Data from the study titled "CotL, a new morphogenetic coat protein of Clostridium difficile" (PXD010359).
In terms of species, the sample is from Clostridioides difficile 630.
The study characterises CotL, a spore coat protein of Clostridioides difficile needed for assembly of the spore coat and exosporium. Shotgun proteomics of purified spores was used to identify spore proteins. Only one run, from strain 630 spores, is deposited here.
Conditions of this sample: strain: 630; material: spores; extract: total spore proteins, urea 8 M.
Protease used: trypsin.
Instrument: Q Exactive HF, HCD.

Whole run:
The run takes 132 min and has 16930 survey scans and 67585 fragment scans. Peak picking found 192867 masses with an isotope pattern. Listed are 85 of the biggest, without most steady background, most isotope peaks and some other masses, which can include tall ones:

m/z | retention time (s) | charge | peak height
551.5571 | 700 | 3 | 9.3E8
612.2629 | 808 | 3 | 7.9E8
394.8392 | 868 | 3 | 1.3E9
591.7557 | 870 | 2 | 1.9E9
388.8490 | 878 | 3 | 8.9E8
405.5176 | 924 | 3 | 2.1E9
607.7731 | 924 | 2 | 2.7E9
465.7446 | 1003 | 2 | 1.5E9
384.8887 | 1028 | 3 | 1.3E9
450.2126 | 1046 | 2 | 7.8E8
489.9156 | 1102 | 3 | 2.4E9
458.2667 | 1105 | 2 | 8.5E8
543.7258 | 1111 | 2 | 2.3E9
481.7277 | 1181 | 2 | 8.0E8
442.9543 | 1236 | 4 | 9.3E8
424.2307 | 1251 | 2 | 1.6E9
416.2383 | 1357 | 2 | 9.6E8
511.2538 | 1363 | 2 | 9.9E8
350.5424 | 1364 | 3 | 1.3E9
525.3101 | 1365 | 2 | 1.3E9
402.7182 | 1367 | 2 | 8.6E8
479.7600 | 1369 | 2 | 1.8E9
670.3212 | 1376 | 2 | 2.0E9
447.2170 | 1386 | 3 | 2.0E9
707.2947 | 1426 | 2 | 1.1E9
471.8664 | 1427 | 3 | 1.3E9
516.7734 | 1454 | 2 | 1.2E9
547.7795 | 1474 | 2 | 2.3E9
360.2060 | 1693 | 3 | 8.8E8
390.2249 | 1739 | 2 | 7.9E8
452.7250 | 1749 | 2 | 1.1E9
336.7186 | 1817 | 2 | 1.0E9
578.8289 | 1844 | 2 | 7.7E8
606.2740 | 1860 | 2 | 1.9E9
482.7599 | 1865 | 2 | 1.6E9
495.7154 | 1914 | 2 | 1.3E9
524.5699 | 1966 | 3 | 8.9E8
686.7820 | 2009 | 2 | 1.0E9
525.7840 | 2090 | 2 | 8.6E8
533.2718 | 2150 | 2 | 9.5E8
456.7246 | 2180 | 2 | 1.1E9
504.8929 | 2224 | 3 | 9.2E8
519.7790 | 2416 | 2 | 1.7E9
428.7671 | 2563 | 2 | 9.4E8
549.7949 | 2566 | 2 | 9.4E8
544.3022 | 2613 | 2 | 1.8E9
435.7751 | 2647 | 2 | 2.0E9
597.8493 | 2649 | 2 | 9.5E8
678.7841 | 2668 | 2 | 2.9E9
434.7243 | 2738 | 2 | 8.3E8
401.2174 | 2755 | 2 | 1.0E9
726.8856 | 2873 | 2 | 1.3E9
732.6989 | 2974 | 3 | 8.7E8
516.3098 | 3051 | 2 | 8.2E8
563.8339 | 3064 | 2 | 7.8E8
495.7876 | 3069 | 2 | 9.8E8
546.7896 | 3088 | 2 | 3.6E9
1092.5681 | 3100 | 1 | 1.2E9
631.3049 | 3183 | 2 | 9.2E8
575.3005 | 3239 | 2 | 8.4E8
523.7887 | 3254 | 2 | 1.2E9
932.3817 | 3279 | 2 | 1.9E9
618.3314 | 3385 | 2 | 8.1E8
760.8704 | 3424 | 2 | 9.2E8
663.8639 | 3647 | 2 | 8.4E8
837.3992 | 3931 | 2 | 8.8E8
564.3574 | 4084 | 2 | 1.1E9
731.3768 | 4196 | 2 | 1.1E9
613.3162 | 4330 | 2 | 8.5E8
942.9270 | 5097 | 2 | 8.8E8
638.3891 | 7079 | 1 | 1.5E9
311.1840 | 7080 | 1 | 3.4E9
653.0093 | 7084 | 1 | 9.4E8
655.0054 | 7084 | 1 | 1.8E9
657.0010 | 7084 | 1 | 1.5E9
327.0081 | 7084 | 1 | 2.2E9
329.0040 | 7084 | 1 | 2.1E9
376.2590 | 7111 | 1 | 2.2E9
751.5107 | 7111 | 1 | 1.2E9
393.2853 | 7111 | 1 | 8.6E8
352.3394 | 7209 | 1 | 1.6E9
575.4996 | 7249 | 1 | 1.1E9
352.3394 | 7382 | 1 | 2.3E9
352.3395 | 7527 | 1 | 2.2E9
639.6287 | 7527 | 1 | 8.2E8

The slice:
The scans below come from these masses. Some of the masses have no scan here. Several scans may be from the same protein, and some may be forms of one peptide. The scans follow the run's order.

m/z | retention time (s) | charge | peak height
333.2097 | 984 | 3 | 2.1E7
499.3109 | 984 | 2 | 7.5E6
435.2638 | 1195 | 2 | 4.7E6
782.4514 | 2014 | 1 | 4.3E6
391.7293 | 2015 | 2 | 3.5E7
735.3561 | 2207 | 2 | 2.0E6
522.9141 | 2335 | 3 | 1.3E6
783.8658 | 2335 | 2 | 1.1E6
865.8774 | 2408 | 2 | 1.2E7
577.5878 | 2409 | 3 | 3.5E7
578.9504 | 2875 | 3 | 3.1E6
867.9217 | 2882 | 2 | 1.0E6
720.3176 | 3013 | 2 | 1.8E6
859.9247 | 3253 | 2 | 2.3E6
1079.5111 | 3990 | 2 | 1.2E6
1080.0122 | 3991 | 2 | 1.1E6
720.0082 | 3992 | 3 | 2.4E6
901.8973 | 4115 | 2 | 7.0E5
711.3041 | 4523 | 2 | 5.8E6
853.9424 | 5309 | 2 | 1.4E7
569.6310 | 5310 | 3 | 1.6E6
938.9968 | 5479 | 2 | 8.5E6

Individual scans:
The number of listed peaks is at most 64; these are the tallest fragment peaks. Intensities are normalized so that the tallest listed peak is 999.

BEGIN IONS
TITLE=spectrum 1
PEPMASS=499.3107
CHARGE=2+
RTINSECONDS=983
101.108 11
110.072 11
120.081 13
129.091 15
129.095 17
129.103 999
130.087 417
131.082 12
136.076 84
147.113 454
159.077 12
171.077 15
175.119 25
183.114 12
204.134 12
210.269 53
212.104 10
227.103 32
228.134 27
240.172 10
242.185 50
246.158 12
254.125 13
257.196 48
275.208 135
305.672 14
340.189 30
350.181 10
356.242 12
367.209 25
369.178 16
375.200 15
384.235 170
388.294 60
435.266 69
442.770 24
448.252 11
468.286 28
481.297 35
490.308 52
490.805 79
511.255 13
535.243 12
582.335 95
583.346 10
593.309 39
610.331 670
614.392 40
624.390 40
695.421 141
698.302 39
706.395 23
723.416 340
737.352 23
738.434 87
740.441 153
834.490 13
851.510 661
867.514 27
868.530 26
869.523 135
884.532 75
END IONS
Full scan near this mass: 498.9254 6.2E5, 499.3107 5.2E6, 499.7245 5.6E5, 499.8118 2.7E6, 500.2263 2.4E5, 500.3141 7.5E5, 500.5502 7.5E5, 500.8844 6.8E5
ID: INRPEIKK (prob. 99%)
Labelled peaks: 147.113 y1+, 275.208 y2+, 388.294 y3+, 614.392 y5+, 884.532 y7+, 442.770 y7++, 228.134 b2+, 384.235 b3+, 610.331 b5+, 305.672 b5++, 723.416 b6+, 851.510 b7+, 129.103 y1-H2O+, 130.087 y1-NH3+, 257.196 y2-H2O+, 367.209 b3-NH3+, 593.309 b5-NH3+, 706.395 b6-NH3+, 834.490 b7-NH3+, 356.242 a3+, 582.335 a5+, 695.421 a6+, 490.308 prec-H2O++, 227.103 internal PE, 242.185 internal IK, 340.189 internal PEI, 101.108 immonium K

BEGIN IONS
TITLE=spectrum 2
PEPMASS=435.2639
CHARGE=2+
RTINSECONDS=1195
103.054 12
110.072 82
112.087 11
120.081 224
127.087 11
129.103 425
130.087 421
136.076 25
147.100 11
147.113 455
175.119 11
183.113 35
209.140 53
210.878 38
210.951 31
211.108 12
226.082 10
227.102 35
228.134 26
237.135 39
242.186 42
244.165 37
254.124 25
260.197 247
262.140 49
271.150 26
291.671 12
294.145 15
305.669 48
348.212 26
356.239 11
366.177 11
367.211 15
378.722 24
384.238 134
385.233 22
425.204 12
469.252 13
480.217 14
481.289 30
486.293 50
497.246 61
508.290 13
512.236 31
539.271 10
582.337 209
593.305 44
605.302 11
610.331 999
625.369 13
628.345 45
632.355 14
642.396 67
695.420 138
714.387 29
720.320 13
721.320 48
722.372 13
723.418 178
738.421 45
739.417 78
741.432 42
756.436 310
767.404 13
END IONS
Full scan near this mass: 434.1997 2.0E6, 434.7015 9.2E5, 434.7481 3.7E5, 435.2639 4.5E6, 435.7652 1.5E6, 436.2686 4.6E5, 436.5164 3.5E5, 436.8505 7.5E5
Compared with scan 1, this peptide measures about 128.09 Da lighter. The peaks in common include scan 1's b2+, b3+, b5+, b5++, b6+ and y1+. Moved by the same mass, divided by the ion's charge: scan 1's y3+ to 260.197 (y2+ here), y5+ to 486.293 (y4+ here), y7+ to 756.436 (y6+ here), y7++ to 378.722 (y6++ here).
ID: INRPEIK (prob. 99%)
Labelled peaks: 147.113 y1+, 260.197 y2+, 486.293 y4+, 642.396 y5+, 756.436 y6+, 378.722 y6++, 228.134 b2+, 384.238 b3+, 481.289 b4+, 610.331 b5+, 305.669 b5++, 723.418 b6+, 129.103 y1-H2O+, 130.087 y1-NH3+, 242.186 y2-H2O+, 625.369 y5-NH3+, 738.421 y6-H2O+, 739.417 y6-NH3+, 211.108 b2-NH3+, 367.211 b3-NH3+, 593.305 b5-NH3+, 356.239 a3+, 582.337 a5+, 695.420 a6+, 227.102 internal PE, 271.150 internal NR, 497.246 internal NRPE, 112.087 immonium R-NH3

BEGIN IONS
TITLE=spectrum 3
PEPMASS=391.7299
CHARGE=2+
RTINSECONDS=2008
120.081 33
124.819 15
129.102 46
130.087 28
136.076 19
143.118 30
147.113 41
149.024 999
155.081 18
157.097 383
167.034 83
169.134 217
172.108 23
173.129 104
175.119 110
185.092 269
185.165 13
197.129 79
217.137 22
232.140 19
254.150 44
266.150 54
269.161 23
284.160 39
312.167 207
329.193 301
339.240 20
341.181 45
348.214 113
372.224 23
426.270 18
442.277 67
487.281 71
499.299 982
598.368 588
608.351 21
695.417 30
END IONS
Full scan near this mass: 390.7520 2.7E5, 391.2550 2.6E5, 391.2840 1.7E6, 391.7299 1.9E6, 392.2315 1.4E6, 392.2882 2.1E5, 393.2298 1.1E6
ID: SPVGLPGR (prob. 99%)
Labelled peaks: 175.119 y1+, 232.140 y2+, 329.193 y3+, 442.277 y4+, 499.299 y5+, 598.368 y6+, 695.417 y7+, 348.214 y7++, 185.092 b2+, 284.160 b3+, 341.181 b4+, 312.167 y3-NH3+, 266.150 b3-H2O+, 157.097 a2+, 155.081 internal PG, 169.134 internal PV-CO, 197.129 internal PV, 254.150 internal PVG

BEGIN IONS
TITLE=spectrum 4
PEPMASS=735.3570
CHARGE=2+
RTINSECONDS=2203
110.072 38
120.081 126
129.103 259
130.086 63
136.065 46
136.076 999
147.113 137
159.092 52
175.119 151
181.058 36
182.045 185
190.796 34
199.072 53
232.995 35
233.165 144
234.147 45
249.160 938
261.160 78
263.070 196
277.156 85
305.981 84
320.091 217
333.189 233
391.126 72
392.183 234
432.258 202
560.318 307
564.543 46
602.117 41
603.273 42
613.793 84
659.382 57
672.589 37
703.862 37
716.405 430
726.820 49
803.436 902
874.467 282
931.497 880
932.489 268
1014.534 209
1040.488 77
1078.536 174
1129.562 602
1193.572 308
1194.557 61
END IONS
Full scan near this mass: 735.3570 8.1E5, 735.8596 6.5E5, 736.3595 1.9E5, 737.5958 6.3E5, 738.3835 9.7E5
ID: YIDM[Oxidation]GASGVQVGTR (prob. 99%)
Labelled peaks: 175.119 y1+, 333.189 y3+, 432.258 y4+, 560.318 y5+, 659.382 y6+, 716.405 y7+, 803.436 y8+, 874.467 y9+, 931.497 y10+, 1078.536 y11+, 1193.572 y12+, 277.156 b2+, 392.183 b3+, 1194.557 b12+, 1014.534 y11-CH4SO+, 1129.562 y12-CH4SO+, 249.160 a2+, 263.070 internal DM[Oxidation], 320.091 internal DM[Oxidation]G, 391.126 internal DM[Oxidation]GA, 136.076 immonium Y

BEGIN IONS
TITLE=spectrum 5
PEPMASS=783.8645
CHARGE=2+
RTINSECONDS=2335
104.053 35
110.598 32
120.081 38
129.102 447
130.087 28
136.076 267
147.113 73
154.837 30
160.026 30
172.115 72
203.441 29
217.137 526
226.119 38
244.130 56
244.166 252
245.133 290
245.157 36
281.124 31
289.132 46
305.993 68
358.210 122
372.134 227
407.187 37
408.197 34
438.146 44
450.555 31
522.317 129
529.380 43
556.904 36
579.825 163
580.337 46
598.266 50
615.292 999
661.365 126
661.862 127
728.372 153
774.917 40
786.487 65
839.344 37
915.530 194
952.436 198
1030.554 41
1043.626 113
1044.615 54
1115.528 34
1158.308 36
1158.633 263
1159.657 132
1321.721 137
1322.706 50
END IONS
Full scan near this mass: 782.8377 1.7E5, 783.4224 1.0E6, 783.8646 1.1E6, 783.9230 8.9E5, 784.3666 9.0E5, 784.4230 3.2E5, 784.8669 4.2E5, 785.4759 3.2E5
ID: KC[Carbamidomethyl]YNC[Carbamidomethyl]LIPC[Carbamidomethyl]NPK (prob. 99%)
Labelled peaks: 147.113 y1+, 244.166 y2+, 358.210 y3+, 615.292 y5+, 728.372 y6+, 1115.528 y9+, 289.132 b2+, 839.344 b6+, 952.436 b7+, 129.102 y1-H2O+, 130.087 y1-NH3+, 598.266 y5-NH3+, 372.134 internal PC[Carbamidomethyl]N, 438.146 internal C[Carbamidomethyl]YN, 136.076 immonium Y

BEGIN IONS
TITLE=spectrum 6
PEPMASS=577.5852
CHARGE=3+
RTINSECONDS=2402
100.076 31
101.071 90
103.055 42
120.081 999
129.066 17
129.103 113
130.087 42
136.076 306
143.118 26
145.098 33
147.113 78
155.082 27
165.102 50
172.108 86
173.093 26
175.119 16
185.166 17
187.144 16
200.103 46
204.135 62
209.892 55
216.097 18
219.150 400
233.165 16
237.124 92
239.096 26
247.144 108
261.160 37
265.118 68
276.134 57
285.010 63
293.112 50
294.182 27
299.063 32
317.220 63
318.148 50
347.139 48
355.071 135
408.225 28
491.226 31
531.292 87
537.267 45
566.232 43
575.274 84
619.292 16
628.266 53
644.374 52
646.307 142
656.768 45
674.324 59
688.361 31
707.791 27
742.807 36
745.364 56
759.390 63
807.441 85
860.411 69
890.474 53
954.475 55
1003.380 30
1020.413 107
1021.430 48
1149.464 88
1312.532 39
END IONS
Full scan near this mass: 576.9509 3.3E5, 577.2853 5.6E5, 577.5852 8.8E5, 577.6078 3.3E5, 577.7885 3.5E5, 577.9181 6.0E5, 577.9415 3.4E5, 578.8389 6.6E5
ID: FVATYEC[Carbamidomethyl]DAHENFK (prob. 99%)
Labelled peaks: 147.113 y1+, 294.182 y2+, 408.225 y3+, 537.267 y4+, 674.324 y5+, 745.364 y6+, 1020.413 y8+, 1149.464 y9+, 1312.532 y10+, 656.768 y10++, 742.807 y12++, 247.144 b2+, 129.103 y1-H2O+, 130.087 y1-NH3+, 566.232 y9-H2O++, 219.150 a2+, 145.098 internal AT-CO, 155.082 internal AT-H2O, 173.093 internal AT, 237.124 internal TY-CO, 265.118 internal TY, 293.112 internal YE, 120.081 immonium F, 136.076 immonium Y

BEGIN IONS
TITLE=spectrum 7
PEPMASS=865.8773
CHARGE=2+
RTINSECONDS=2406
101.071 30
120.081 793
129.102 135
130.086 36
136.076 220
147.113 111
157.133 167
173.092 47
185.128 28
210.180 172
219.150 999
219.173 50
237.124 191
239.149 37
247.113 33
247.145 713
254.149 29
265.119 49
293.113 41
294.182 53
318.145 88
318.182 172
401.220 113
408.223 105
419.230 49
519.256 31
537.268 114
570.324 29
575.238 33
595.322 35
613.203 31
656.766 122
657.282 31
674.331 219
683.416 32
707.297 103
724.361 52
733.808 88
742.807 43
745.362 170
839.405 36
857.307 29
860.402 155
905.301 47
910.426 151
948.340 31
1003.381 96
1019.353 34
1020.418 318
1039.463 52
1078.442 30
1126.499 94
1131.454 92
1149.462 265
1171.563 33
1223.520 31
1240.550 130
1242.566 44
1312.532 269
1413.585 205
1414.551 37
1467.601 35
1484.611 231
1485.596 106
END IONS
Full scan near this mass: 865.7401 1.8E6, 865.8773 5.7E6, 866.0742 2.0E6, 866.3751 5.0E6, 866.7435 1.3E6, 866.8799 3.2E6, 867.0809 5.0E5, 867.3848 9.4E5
Same neutral mass as scan 6, at another charge and at about the same time. Shared peaks include scan 6's y4+, y5+, y6+, y8+, y9+, y10+, y10++ and y12++.
ID: FVATYEC[Carbamidomethyl]DAHENFK (prob. 99%)
Labelled peaks: 147.113 y1+, 294.182 y2+, 408.223 y3+, 537.268 y4+, 674.331 y5+, 745.362 y6+, 860.402 y7+, 1020.418 y8+, 1149.462 y9+, 575.238 y9++, 1312.532 y10+, 656.766 y10++, 1413.585 y11+, 707.297 y11++, 1484.611 y12+, 742.807 y12++, 247.145 b2+, 318.182 b3+, 419.230 b4+, 129.102 y1-H2O+, 130.086 y1-NH3+, 519.256 y4-H2O+, 1003.381 y8-NH3+, 1131.454 y9-H2O+, 1467.601 y12-NH3+, 733.808 y12-H2O++, 401.220 b4-H2O+, 219.150 a2+, 173.092 internal AT, 237.124 internal TY-CO, 265.119 internal TY, 293.113 internal YE, 120.081 immonium F, 136.076 immonium Y

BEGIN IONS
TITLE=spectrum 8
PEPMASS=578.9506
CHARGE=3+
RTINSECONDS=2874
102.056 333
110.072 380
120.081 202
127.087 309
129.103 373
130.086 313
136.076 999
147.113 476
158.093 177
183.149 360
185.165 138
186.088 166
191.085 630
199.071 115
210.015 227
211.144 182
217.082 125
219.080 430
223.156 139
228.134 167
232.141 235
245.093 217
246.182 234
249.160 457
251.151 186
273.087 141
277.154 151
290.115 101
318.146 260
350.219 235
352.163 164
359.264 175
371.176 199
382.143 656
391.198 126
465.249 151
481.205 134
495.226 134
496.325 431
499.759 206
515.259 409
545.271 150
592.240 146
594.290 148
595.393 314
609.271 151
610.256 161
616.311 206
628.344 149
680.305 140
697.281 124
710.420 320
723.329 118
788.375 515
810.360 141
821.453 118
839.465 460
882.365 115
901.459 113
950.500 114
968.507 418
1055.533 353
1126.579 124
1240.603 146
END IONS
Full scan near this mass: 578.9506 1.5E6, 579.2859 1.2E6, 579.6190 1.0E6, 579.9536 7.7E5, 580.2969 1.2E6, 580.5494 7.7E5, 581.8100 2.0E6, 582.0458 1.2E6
ID: M[Oxidation]AYINASEEDVHIVK (prob. 99%)
Labelled peaks: 147.113 y1+, 246.182 y2+, 359.264 y3+, 496.325 y4+, 595.393 y5+, 710.420 y6+, 839.465 y7+, 968.507 y8+, 1055.533 y9+, 1126.579 y10+, 219.080 b2+, 382.143 b3+, 495.226 b4+, 609.271 b5+, 680.305 b6+, 129.103 y1-H2O+, 130.086 y1-NH3+, 821.453 y7-H2O+, 950.500 y8-H2O+, 318.146 b3-CH4SO+, 545.271 b5-CH4SO+, 592.240 b5-NH3+, 616.311 b6-CH4SO+, 191.085 a2+, 158.093 internal NA-CO, 186.088 internal NA, 199.071 internal SE-H2O, 217.082 internal SE, 223.156 internal HI-CO, 228.134 internal IN, 249.160 internal YI-CO, 251.151 internal HI, 277.154 internal YI, 350.219 internal VHI, 352.163 internal DVH, 391.198 internal YIN, 465.249 internal DVHI, 481.205 internal EDVH, 102.056 immonium E, 110.072 immonium H, 136.076 immonium Y

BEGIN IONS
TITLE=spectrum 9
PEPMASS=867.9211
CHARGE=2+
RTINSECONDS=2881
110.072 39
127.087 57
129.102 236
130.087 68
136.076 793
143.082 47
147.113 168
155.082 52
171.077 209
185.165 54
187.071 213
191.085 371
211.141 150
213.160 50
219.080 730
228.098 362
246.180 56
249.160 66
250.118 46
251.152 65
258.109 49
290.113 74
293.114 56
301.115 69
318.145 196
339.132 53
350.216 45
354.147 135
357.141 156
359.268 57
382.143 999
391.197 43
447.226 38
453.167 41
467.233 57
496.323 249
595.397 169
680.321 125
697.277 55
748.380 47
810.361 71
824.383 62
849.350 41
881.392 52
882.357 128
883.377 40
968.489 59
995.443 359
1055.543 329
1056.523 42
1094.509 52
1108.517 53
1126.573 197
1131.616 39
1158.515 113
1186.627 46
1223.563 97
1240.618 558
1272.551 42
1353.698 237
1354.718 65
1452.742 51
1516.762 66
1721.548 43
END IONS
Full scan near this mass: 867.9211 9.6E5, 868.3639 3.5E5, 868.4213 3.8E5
Same neutral mass as scan 8, at another charge and at about the same time. Recurring here: that scan's y1+, y2+, y3+, y4+, y5+, y8+, y9+ and y10+.
ID: M[Oxidation]AYINASEEDVHIVK (prob. 99%)
Labelled peaks: 147.113 y1+, 246.180 y2+, 359.268 y3+, 496.323 y4+, 595.397 y5+, 968.489 y8+, 1055.543 y9+, 1126.573 y10+, 1240.618 y11+, 1353.698 y12+, 1516.762 y13+, 219.080 b2+, 382.143 b3+, 680.321 b6+, 129.102 y1-H2O+, 130.087 y1-NH3+, 155.082 b2-CH4SO+, 318.145 b3-CH4SO+, 191.085 a2+, 354.147 a3+, 185.165 internal IV-CO, 213.160 internal IV, 251.152 internal HI, 350.216 internal VHI, 391.197 internal YIN, 110.072 immonium H, 136.076 immonium Y

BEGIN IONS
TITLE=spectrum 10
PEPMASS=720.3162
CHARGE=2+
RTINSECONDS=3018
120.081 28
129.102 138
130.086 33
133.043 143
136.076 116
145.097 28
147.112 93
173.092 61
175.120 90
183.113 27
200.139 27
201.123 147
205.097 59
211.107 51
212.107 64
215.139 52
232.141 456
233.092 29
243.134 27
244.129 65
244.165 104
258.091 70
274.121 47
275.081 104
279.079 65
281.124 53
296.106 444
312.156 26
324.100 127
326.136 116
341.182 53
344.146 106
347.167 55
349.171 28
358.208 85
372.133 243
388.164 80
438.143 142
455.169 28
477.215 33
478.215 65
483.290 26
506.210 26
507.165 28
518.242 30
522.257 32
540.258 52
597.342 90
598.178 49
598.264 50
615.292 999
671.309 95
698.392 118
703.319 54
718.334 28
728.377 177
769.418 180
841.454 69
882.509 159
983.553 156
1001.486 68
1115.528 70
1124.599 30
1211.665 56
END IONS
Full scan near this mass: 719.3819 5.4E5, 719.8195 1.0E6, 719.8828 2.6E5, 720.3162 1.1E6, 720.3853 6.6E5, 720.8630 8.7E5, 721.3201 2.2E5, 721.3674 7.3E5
ID: C[Carbamidomethyl]YNC[Carbamidomethyl]LIPC[Carbamidomethyl]NPK selected as M+1 (prob. 99%)
Labelled peaks: 147.112 y1+, 244.165 y2+, 358.208 y3+, 518.242 y4+, 615.292 y5+, 728.377 y6+, 841.454 y7+, 1001.486 y8+, 1115.528 y9+, 324.100 b2+, 438.143 b3+, 598.178 b4+, 129.102 y1-H2O+, 130.086 y1-NH3+, 341.182 y3-NH3+, 598.264 y5-NH3+, 133.043 a1+, 296.106 a2+, 258.091 internal PC[Carbamidomethyl], 274.121 internal C[Carbamidomethyl]L, 275.081 internal NC[Carbamidomethyl], 372.133 internal PC[Carbamidomethyl]N, 388.164 internal NC[Carbamidomethyl]L, 136.076 immonium Y

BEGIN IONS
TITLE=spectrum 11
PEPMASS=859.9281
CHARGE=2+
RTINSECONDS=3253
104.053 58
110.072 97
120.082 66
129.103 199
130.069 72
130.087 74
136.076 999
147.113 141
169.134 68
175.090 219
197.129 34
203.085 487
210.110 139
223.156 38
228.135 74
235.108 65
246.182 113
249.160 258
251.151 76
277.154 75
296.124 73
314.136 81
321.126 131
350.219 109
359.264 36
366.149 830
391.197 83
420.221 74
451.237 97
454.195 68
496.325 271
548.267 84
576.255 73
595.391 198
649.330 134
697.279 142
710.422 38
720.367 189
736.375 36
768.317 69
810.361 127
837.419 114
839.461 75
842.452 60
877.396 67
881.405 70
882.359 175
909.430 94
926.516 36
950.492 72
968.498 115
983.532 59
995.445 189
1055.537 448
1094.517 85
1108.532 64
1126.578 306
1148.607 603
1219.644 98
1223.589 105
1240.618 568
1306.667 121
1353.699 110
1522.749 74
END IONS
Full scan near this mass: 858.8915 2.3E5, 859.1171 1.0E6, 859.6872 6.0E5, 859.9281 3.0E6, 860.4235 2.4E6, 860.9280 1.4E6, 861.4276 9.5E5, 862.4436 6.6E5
Against scan 9, this peptide measures about 15.99 Da lighter. Recurring here: that scan's y3+, y4+, y5+, y8+, y9+, y10+, y11+ and y12+. Shifted by that mass: that scan's b3+ to 366.149.
ID: MAYINASEEDVHIVK (prob. 99%)
Labelled peaks: 147.113 y1+, 246.182 y2+, 359.264 y3+, 496.325 y4+, 595.391 y5+, 710.422 y6+, 839.461 y7+, 968.498 y8+, 1055.537 y9+, 1126.578 y10+, 1240.618 y11+, 1353.699 y12+, 203.085 b2+, 366.149 b3+, 129.103 y1-H2O+, 130.087 y1-NH3+, 950.492 y8-H2O+, 1223.589 y11-NH3+, 576.255 b5-NH3+, 175.090 a2+, 223.156 internal HI-CO, 228.135 internal IN, 235.108 internal AY, 249.160 internal YI-CO, 251.151 internal HI, 277.154 internal YI, 350.219 internal VHI, 391.197 internal YIN, 104.053 immonium M, 110.072 immonium H, 136.076 immonium Y
Probable co-eluting peptide: VPSESAPTLTYNNIGR/2 at m/z 859.94, with 197.129 b2+, 736.375 y6+, 837.419 y7+, 1148.607 y10+, 1219.644 y11+, 1522.749 y14+

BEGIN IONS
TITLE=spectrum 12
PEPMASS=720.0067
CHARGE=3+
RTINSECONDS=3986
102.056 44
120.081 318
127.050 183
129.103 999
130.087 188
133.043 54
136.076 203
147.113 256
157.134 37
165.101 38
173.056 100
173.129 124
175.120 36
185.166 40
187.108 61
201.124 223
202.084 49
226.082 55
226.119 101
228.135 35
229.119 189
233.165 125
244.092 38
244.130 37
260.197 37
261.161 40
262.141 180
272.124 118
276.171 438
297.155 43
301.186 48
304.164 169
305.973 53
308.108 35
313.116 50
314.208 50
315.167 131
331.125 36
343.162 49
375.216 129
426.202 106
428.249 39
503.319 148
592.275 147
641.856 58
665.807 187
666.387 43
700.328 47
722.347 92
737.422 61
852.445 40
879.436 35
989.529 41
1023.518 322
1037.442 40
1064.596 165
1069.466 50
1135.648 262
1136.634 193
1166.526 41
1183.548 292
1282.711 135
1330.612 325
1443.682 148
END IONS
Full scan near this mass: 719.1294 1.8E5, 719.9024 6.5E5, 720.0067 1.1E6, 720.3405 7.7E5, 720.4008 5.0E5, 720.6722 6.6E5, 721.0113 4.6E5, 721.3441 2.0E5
ID: GDVENSLLFC[Carbamidomethyl]GNDAYKIDK (prob. 99%)
Labelled peaks: 147.113 y1+, 262.141 y2+, 375.216 y3+, 503.319 y4+, 666.387 y5+, 737.422 y6+, 852.445 y7+, 1023.518 y9+, 1183.548 y10+, 592.275 y10++, 1330.612 y11+, 665.807 y11++, 1443.682 y12+, 722.347 y12++, 879.436 y15++, 173.056 b2+, 272.124 b3+, 129.103 y1-H2O+, 130.087 y1-NH3+, 1166.526 y10-NH3+, 244.130 a3+, 173.129 internal SL-CO, 201.124 internal SL, 202.084 internal NS, 226.082 internal EN-H2O, 229.119 internal VE, 233.165 internal LF-CO, 244.092 internal EN, 261.161 internal LF, 297.155 internal NSL-H2O, 308.108 internal FC[Carbamidomethyl], 313.116 internal ENS-H2O, 314.208 internal SLL, 315.167 internal NSL, 331.125 internal ENS, 343.162 internal VEN, 428.249 internal NSLL, 102.056 immonium E, 120.081 immonium F, 133.043 immonium C(cam), 136.076 immonium Y

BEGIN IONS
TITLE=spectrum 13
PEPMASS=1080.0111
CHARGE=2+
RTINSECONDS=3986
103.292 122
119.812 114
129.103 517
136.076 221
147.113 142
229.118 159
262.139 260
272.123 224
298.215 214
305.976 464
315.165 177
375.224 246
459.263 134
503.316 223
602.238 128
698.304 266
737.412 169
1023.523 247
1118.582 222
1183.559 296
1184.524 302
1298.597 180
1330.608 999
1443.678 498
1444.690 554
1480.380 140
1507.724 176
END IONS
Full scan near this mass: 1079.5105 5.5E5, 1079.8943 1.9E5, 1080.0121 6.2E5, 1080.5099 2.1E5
ID: GDVENSLLFC[Carbamidomethyl]GNDAYKIDK selected as M+1 (prob. 99%)
Labelled peaks: 147.113 y1+, 262.139 y2+, 375.224 y3+, 503.316 y4+, 737.412 y6+, 1023.523 y9+, 1183.559 y10+, 1330.608 y11+, 1443.678 y12+, 272.123 b3+, 602.238 b6+, 129.103 y1-H2O+, 698.304 b7-NH3+, 229.118 internal VE, 315.165 internal NSL, 136.076 immonium Y, 1444.690 y12+ isotope

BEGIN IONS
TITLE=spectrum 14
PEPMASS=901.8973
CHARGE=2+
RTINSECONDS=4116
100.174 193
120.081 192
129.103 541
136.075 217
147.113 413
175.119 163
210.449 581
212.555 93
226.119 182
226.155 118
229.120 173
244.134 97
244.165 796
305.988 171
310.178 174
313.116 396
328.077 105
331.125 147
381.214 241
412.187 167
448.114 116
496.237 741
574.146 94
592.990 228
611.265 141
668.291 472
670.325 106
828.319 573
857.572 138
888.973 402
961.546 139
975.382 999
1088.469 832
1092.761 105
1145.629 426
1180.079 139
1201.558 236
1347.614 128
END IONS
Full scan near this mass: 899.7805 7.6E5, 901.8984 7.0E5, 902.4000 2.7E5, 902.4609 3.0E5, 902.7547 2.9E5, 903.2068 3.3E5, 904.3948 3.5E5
Compared with scan 12, this peptide measures about 355.22 Da lighter. Recurring here: that scan's y1+. Shifted by that mass: scan 12's y9+ to 668.291 (y6+ here), y10+ to 828.319 (y7+ here), y11+ to 975.382 (y8+ here), y12+ to 1088.469 (y9+ here).
ID: GDVENSLLFC[Carbamidomethyl]GN[Deamidated]DAYK (prob. 98%)
Labelled peaks: 147.113 y1+, 310.178 y2+, 381.214 y3+, 496.237 y4+, 611.265 y5+, 668.291 y6+, 828.319 y7+, 975.382 y8+, 1088.469 y9+, 1201.558 y10+, 129.103 y1-H2O+, 229.120 internal VE, 313.116 internal ENS-H2O, 331.125 internal ENS, 448.114 internal C[Carbamidomethyl]GN[Deamidated]D, 120.081 immonium F, 136.075 immonium Y

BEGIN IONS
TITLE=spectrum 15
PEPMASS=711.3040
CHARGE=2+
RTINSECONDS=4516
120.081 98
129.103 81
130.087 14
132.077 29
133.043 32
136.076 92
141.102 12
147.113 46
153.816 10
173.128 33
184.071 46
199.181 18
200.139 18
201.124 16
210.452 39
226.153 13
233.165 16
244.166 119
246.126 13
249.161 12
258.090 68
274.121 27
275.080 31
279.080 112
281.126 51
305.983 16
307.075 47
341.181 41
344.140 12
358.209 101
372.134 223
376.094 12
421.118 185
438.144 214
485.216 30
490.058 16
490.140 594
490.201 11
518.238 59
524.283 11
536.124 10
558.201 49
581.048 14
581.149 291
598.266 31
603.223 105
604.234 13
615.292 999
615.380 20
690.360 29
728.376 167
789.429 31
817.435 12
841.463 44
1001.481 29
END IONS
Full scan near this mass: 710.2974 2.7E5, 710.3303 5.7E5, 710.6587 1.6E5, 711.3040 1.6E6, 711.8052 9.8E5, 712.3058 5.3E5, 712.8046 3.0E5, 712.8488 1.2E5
Relative to scan 5, the neutral mass is about 145.12 Da lighter. Shared peaks include that scan's y1+, y2+, y3+, y5+ and y6+.
ID: C[Pyro-carbamidomethyl]YNC[Carbamidomethyl]LIPC[Carbamidomethyl]NPK (prob. 75%)
Labelled peaks: 147.113 y1+, 244.166 y2+, 358.209 y3+, 518.238 y4+, 615.292 y5+, 728.376 y6+, 841.463 y7+, 307.075 b2+, 421.118 b3+, 581.149 b4+, 129.103 y1-H2O+, 130.087 y1-NH3+, 226.153 y2-H2O+, 341.181 y3-NH3+, 598.266 y5-NH3+, 279.080 a2+, 246.126 internal C[Carbamidomethyl]L-CO, 258.090 internal PC[Carbamidomethyl], 274.121 internal C[Carbamidomethyl]L, 275.080 internal NC[Carbamidomethyl], 372.134 internal PC[Carbamidomethyl]N, 438.144 internal YNC[Carbamidomethyl], 485.216 internal IPC[Carbamidomethyl]N, 133.043 immonium C(cam), 136.076 immonium Y

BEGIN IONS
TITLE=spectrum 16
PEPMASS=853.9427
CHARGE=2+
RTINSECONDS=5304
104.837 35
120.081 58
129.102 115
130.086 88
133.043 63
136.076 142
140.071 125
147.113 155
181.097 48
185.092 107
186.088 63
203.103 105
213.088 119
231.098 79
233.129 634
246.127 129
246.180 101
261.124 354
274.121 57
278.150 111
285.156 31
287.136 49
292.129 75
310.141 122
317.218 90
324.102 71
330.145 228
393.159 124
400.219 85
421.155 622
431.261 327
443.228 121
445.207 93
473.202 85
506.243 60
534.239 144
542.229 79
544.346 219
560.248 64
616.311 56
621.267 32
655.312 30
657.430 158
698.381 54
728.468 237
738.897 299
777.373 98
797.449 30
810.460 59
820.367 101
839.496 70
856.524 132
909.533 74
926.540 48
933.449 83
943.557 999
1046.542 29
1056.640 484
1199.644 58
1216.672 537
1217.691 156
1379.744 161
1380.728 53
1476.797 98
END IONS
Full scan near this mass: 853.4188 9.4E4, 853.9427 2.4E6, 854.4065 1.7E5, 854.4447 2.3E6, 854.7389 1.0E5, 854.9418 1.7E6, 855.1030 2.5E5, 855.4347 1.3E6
ID: ETPYC[Carbamidomethyl]ISQALINAVK (prob. 99%)
Labelled peaks: 147.113 y1+, 246.180 y2+, 317.218 y3+, 431.261 y4+, 544.346 y5+, 657.430 y6+, 728.468 y7+, 856.524 y8+, 943.557 y9+, 1056.640 y10+, 1216.672 y11+, 1379.744 y12+, 1476.797 y13+, 738.897 y13++, 231.098 b2+, 129.102 y1-H2O+, 130.086 y1-NH3+, 839.496 y8-NH3+, 1199.644 y11-NH3+, 213.088 b2-H2O+, 310.141 b3-H2O+, 473.202 b4-H2O+, 203.103 a2+, 186.088 internal NA, 233.129 internal PY-CO, 246.127 internal C[Carbamidomethyl]I-CO, 261.124 internal PY, 274.121 internal C[Carbamidomethyl]I, 285.156 internal NAV, 287.136 internal SQA, 324.102 internal YC[Carbamidomethyl], 400.219 internal ISQA, 421.155 internal PYC[Carbamidomethyl], 534.239 internal PYC[Carbamidomethyl]I, 621.267 internal PYC[Carbamidomethyl]IS, 133.043 immonium C(cam), 136.076 immonium Y

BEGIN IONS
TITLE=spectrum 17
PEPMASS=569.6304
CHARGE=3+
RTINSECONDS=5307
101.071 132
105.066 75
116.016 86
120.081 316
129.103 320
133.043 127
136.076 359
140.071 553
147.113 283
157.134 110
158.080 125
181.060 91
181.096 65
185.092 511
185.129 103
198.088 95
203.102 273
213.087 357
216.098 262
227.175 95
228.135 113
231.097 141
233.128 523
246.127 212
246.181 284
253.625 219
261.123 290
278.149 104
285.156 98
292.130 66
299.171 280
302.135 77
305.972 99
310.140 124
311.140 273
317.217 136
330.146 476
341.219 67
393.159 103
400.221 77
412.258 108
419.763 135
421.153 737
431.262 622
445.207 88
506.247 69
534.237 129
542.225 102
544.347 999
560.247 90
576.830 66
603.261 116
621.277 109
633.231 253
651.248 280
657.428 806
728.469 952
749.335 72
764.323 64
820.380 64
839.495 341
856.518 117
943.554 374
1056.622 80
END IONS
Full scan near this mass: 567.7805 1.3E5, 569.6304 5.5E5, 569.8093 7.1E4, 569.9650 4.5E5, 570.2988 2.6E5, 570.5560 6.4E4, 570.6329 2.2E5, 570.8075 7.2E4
The same neutral mass as scan 16, at another charge and at about the same time. Recurring here: scan 16's y3+, y4+, y5+, y6+, y7+, y8+, y9+ and y10+.
ID: ETPYC[Carbamidomethyl]ISQALINAVK (prob. 99%)
Labelled peaks: 147.113 y1+, 246.181 y2+, 317.217 y3+, 431.262 y4+, 544.347 y5+, 657.428 y6+, 728.469 y7+, 856.518 y8+, 943.554 y9+, 1056.622 y10+, 231.097 b2+, 651.248 b5+, 764.323 b6+, 129.103 y1-H2O+, 839.495 y8-NH3+, 213.087 b2-H2O+, 310.140 b3-H2O+, 633.231 b5-H2O+, 203.102 a2+, 157.134 internal AL-CO, 185.129 internal AL, 198.088 internal SQ-H2O, 216.098 internal SQ, 227.175 internal LI, 228.135 internal IN, 233.128 internal PY-CO, 261.123 internal PY, 285.156 internal NAV, 299.171 internal INA, 341.219 internal LIN, 400.221 internal ISQA, 412.258 internal ALIN, 421.153 internal PYC[Carbamidomethyl], 534.237 internal PYC[Carbamidomethyl]I, 101.071 immonium Q, 133.043 immonium C(cam), 136.076 immonium Y

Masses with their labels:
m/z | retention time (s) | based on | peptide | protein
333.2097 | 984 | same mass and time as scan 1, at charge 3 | INRPEIKK | Probable nitronate monooxygenase (Q185Q7)
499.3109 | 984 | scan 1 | INRPEIKK | Probable nitronate monooxygenase (Q185Q7)
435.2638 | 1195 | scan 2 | INRPEIK | Probable nitronate monooxygenase (Q185Q7)
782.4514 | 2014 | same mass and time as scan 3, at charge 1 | SPVGLPGR | Probable nitronate monooxygenase (Q185Q7)
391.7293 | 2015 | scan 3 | SPVGLPGR | Probable nitronate monooxygenase (Q185Q7)
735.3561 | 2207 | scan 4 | YIDM[Oxidation]GASGVQVGTR | Probable nitronate monooxygenase (Q185Q7)
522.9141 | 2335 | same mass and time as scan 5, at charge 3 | KC[Carbamidomethyl]YNC[Carbamidomethyl]LIPC[Carbamidomethyl]NPK | Probable nitronate monooxygenase (Q185Q7)
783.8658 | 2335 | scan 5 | KC[Carbamidomethyl]YNC[Carbamidomethyl]LIPC[Carbamidomethyl]NPK | Probable nitronate monooxygenase (Q185Q7)
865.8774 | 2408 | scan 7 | FVATYEC[Carbamidomethyl]DAHENFK | Probable nitronate monooxygenase (Q185Q7)
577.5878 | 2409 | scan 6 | FVATYEC[Carbamidomethyl]DAHENFK | Probable nitronate monooxygenase (Q185Q7)
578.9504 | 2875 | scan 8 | M[Oxidation]AYINASEEDVHIVK | Probable nitronate monooxygenase (Q185Q7)
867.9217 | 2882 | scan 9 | M[Oxidation]AYINASEEDVHIVK | Probable nitronate monooxygenase (Q185Q7)
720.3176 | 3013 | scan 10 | C[Carbamidomethyl]YNC[Carbamidomethyl]LIPC[Carbamidomethyl]NPK selected as M+1 | Probable nitronate monooxygenase (Q185Q7)
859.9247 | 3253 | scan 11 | MAYINASEEDVHIVK | Probable nitronate monooxygenase (Q185Q7)
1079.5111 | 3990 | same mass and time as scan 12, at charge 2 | GDVENSLLFC[Carbamidomethyl]GNDAYKIDK | Probable nitronate monooxygenase (Q185Q7)
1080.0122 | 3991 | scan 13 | GDVENSLLFC[Carbamidomethyl]GNDAYKIDK selected as M+1 | Probable nitronate monooxygenase (Q185Q7)
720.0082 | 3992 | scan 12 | GDVENSLLFC[Carbamidomethyl]GNDAYKIDK | Probable nitronate monooxygenase (Q185Q7)
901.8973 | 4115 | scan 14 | GDVENSLLFC[Carbamidomethyl]GN[Deamidated]DAYK | Probable nitronate monooxygenase (Q185Q7)
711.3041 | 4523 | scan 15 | C[Pyro-carbamidomethyl]YNC[Carbamidomethyl]LIPC[Carbamidomethyl]NPK (uncertain) | Probable nitronate monooxygenase (Q185Q7), if the peptide is right
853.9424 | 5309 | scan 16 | ETPYC[Carbamidomethyl]ISQALINAVK | Probable nitronate monooxygenase (Q185Q7)
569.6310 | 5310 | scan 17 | ETPYC[Carbamidomethyl]ISQALINAVK | Probable nitronate monooxygenase (Q185Q7)
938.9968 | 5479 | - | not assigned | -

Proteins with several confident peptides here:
- Scans 1, 2, 3, 4, 5, 6, 7, 8, 9, 10, 11, 12, 13, 14, 16 and 17: 11 peptides of Probable nitronate monooxygenase (CD630_21200, Q185Q7). These scans cover residues 223-273 and 285-337 of its 352 residues. Scan 15 may belong here too.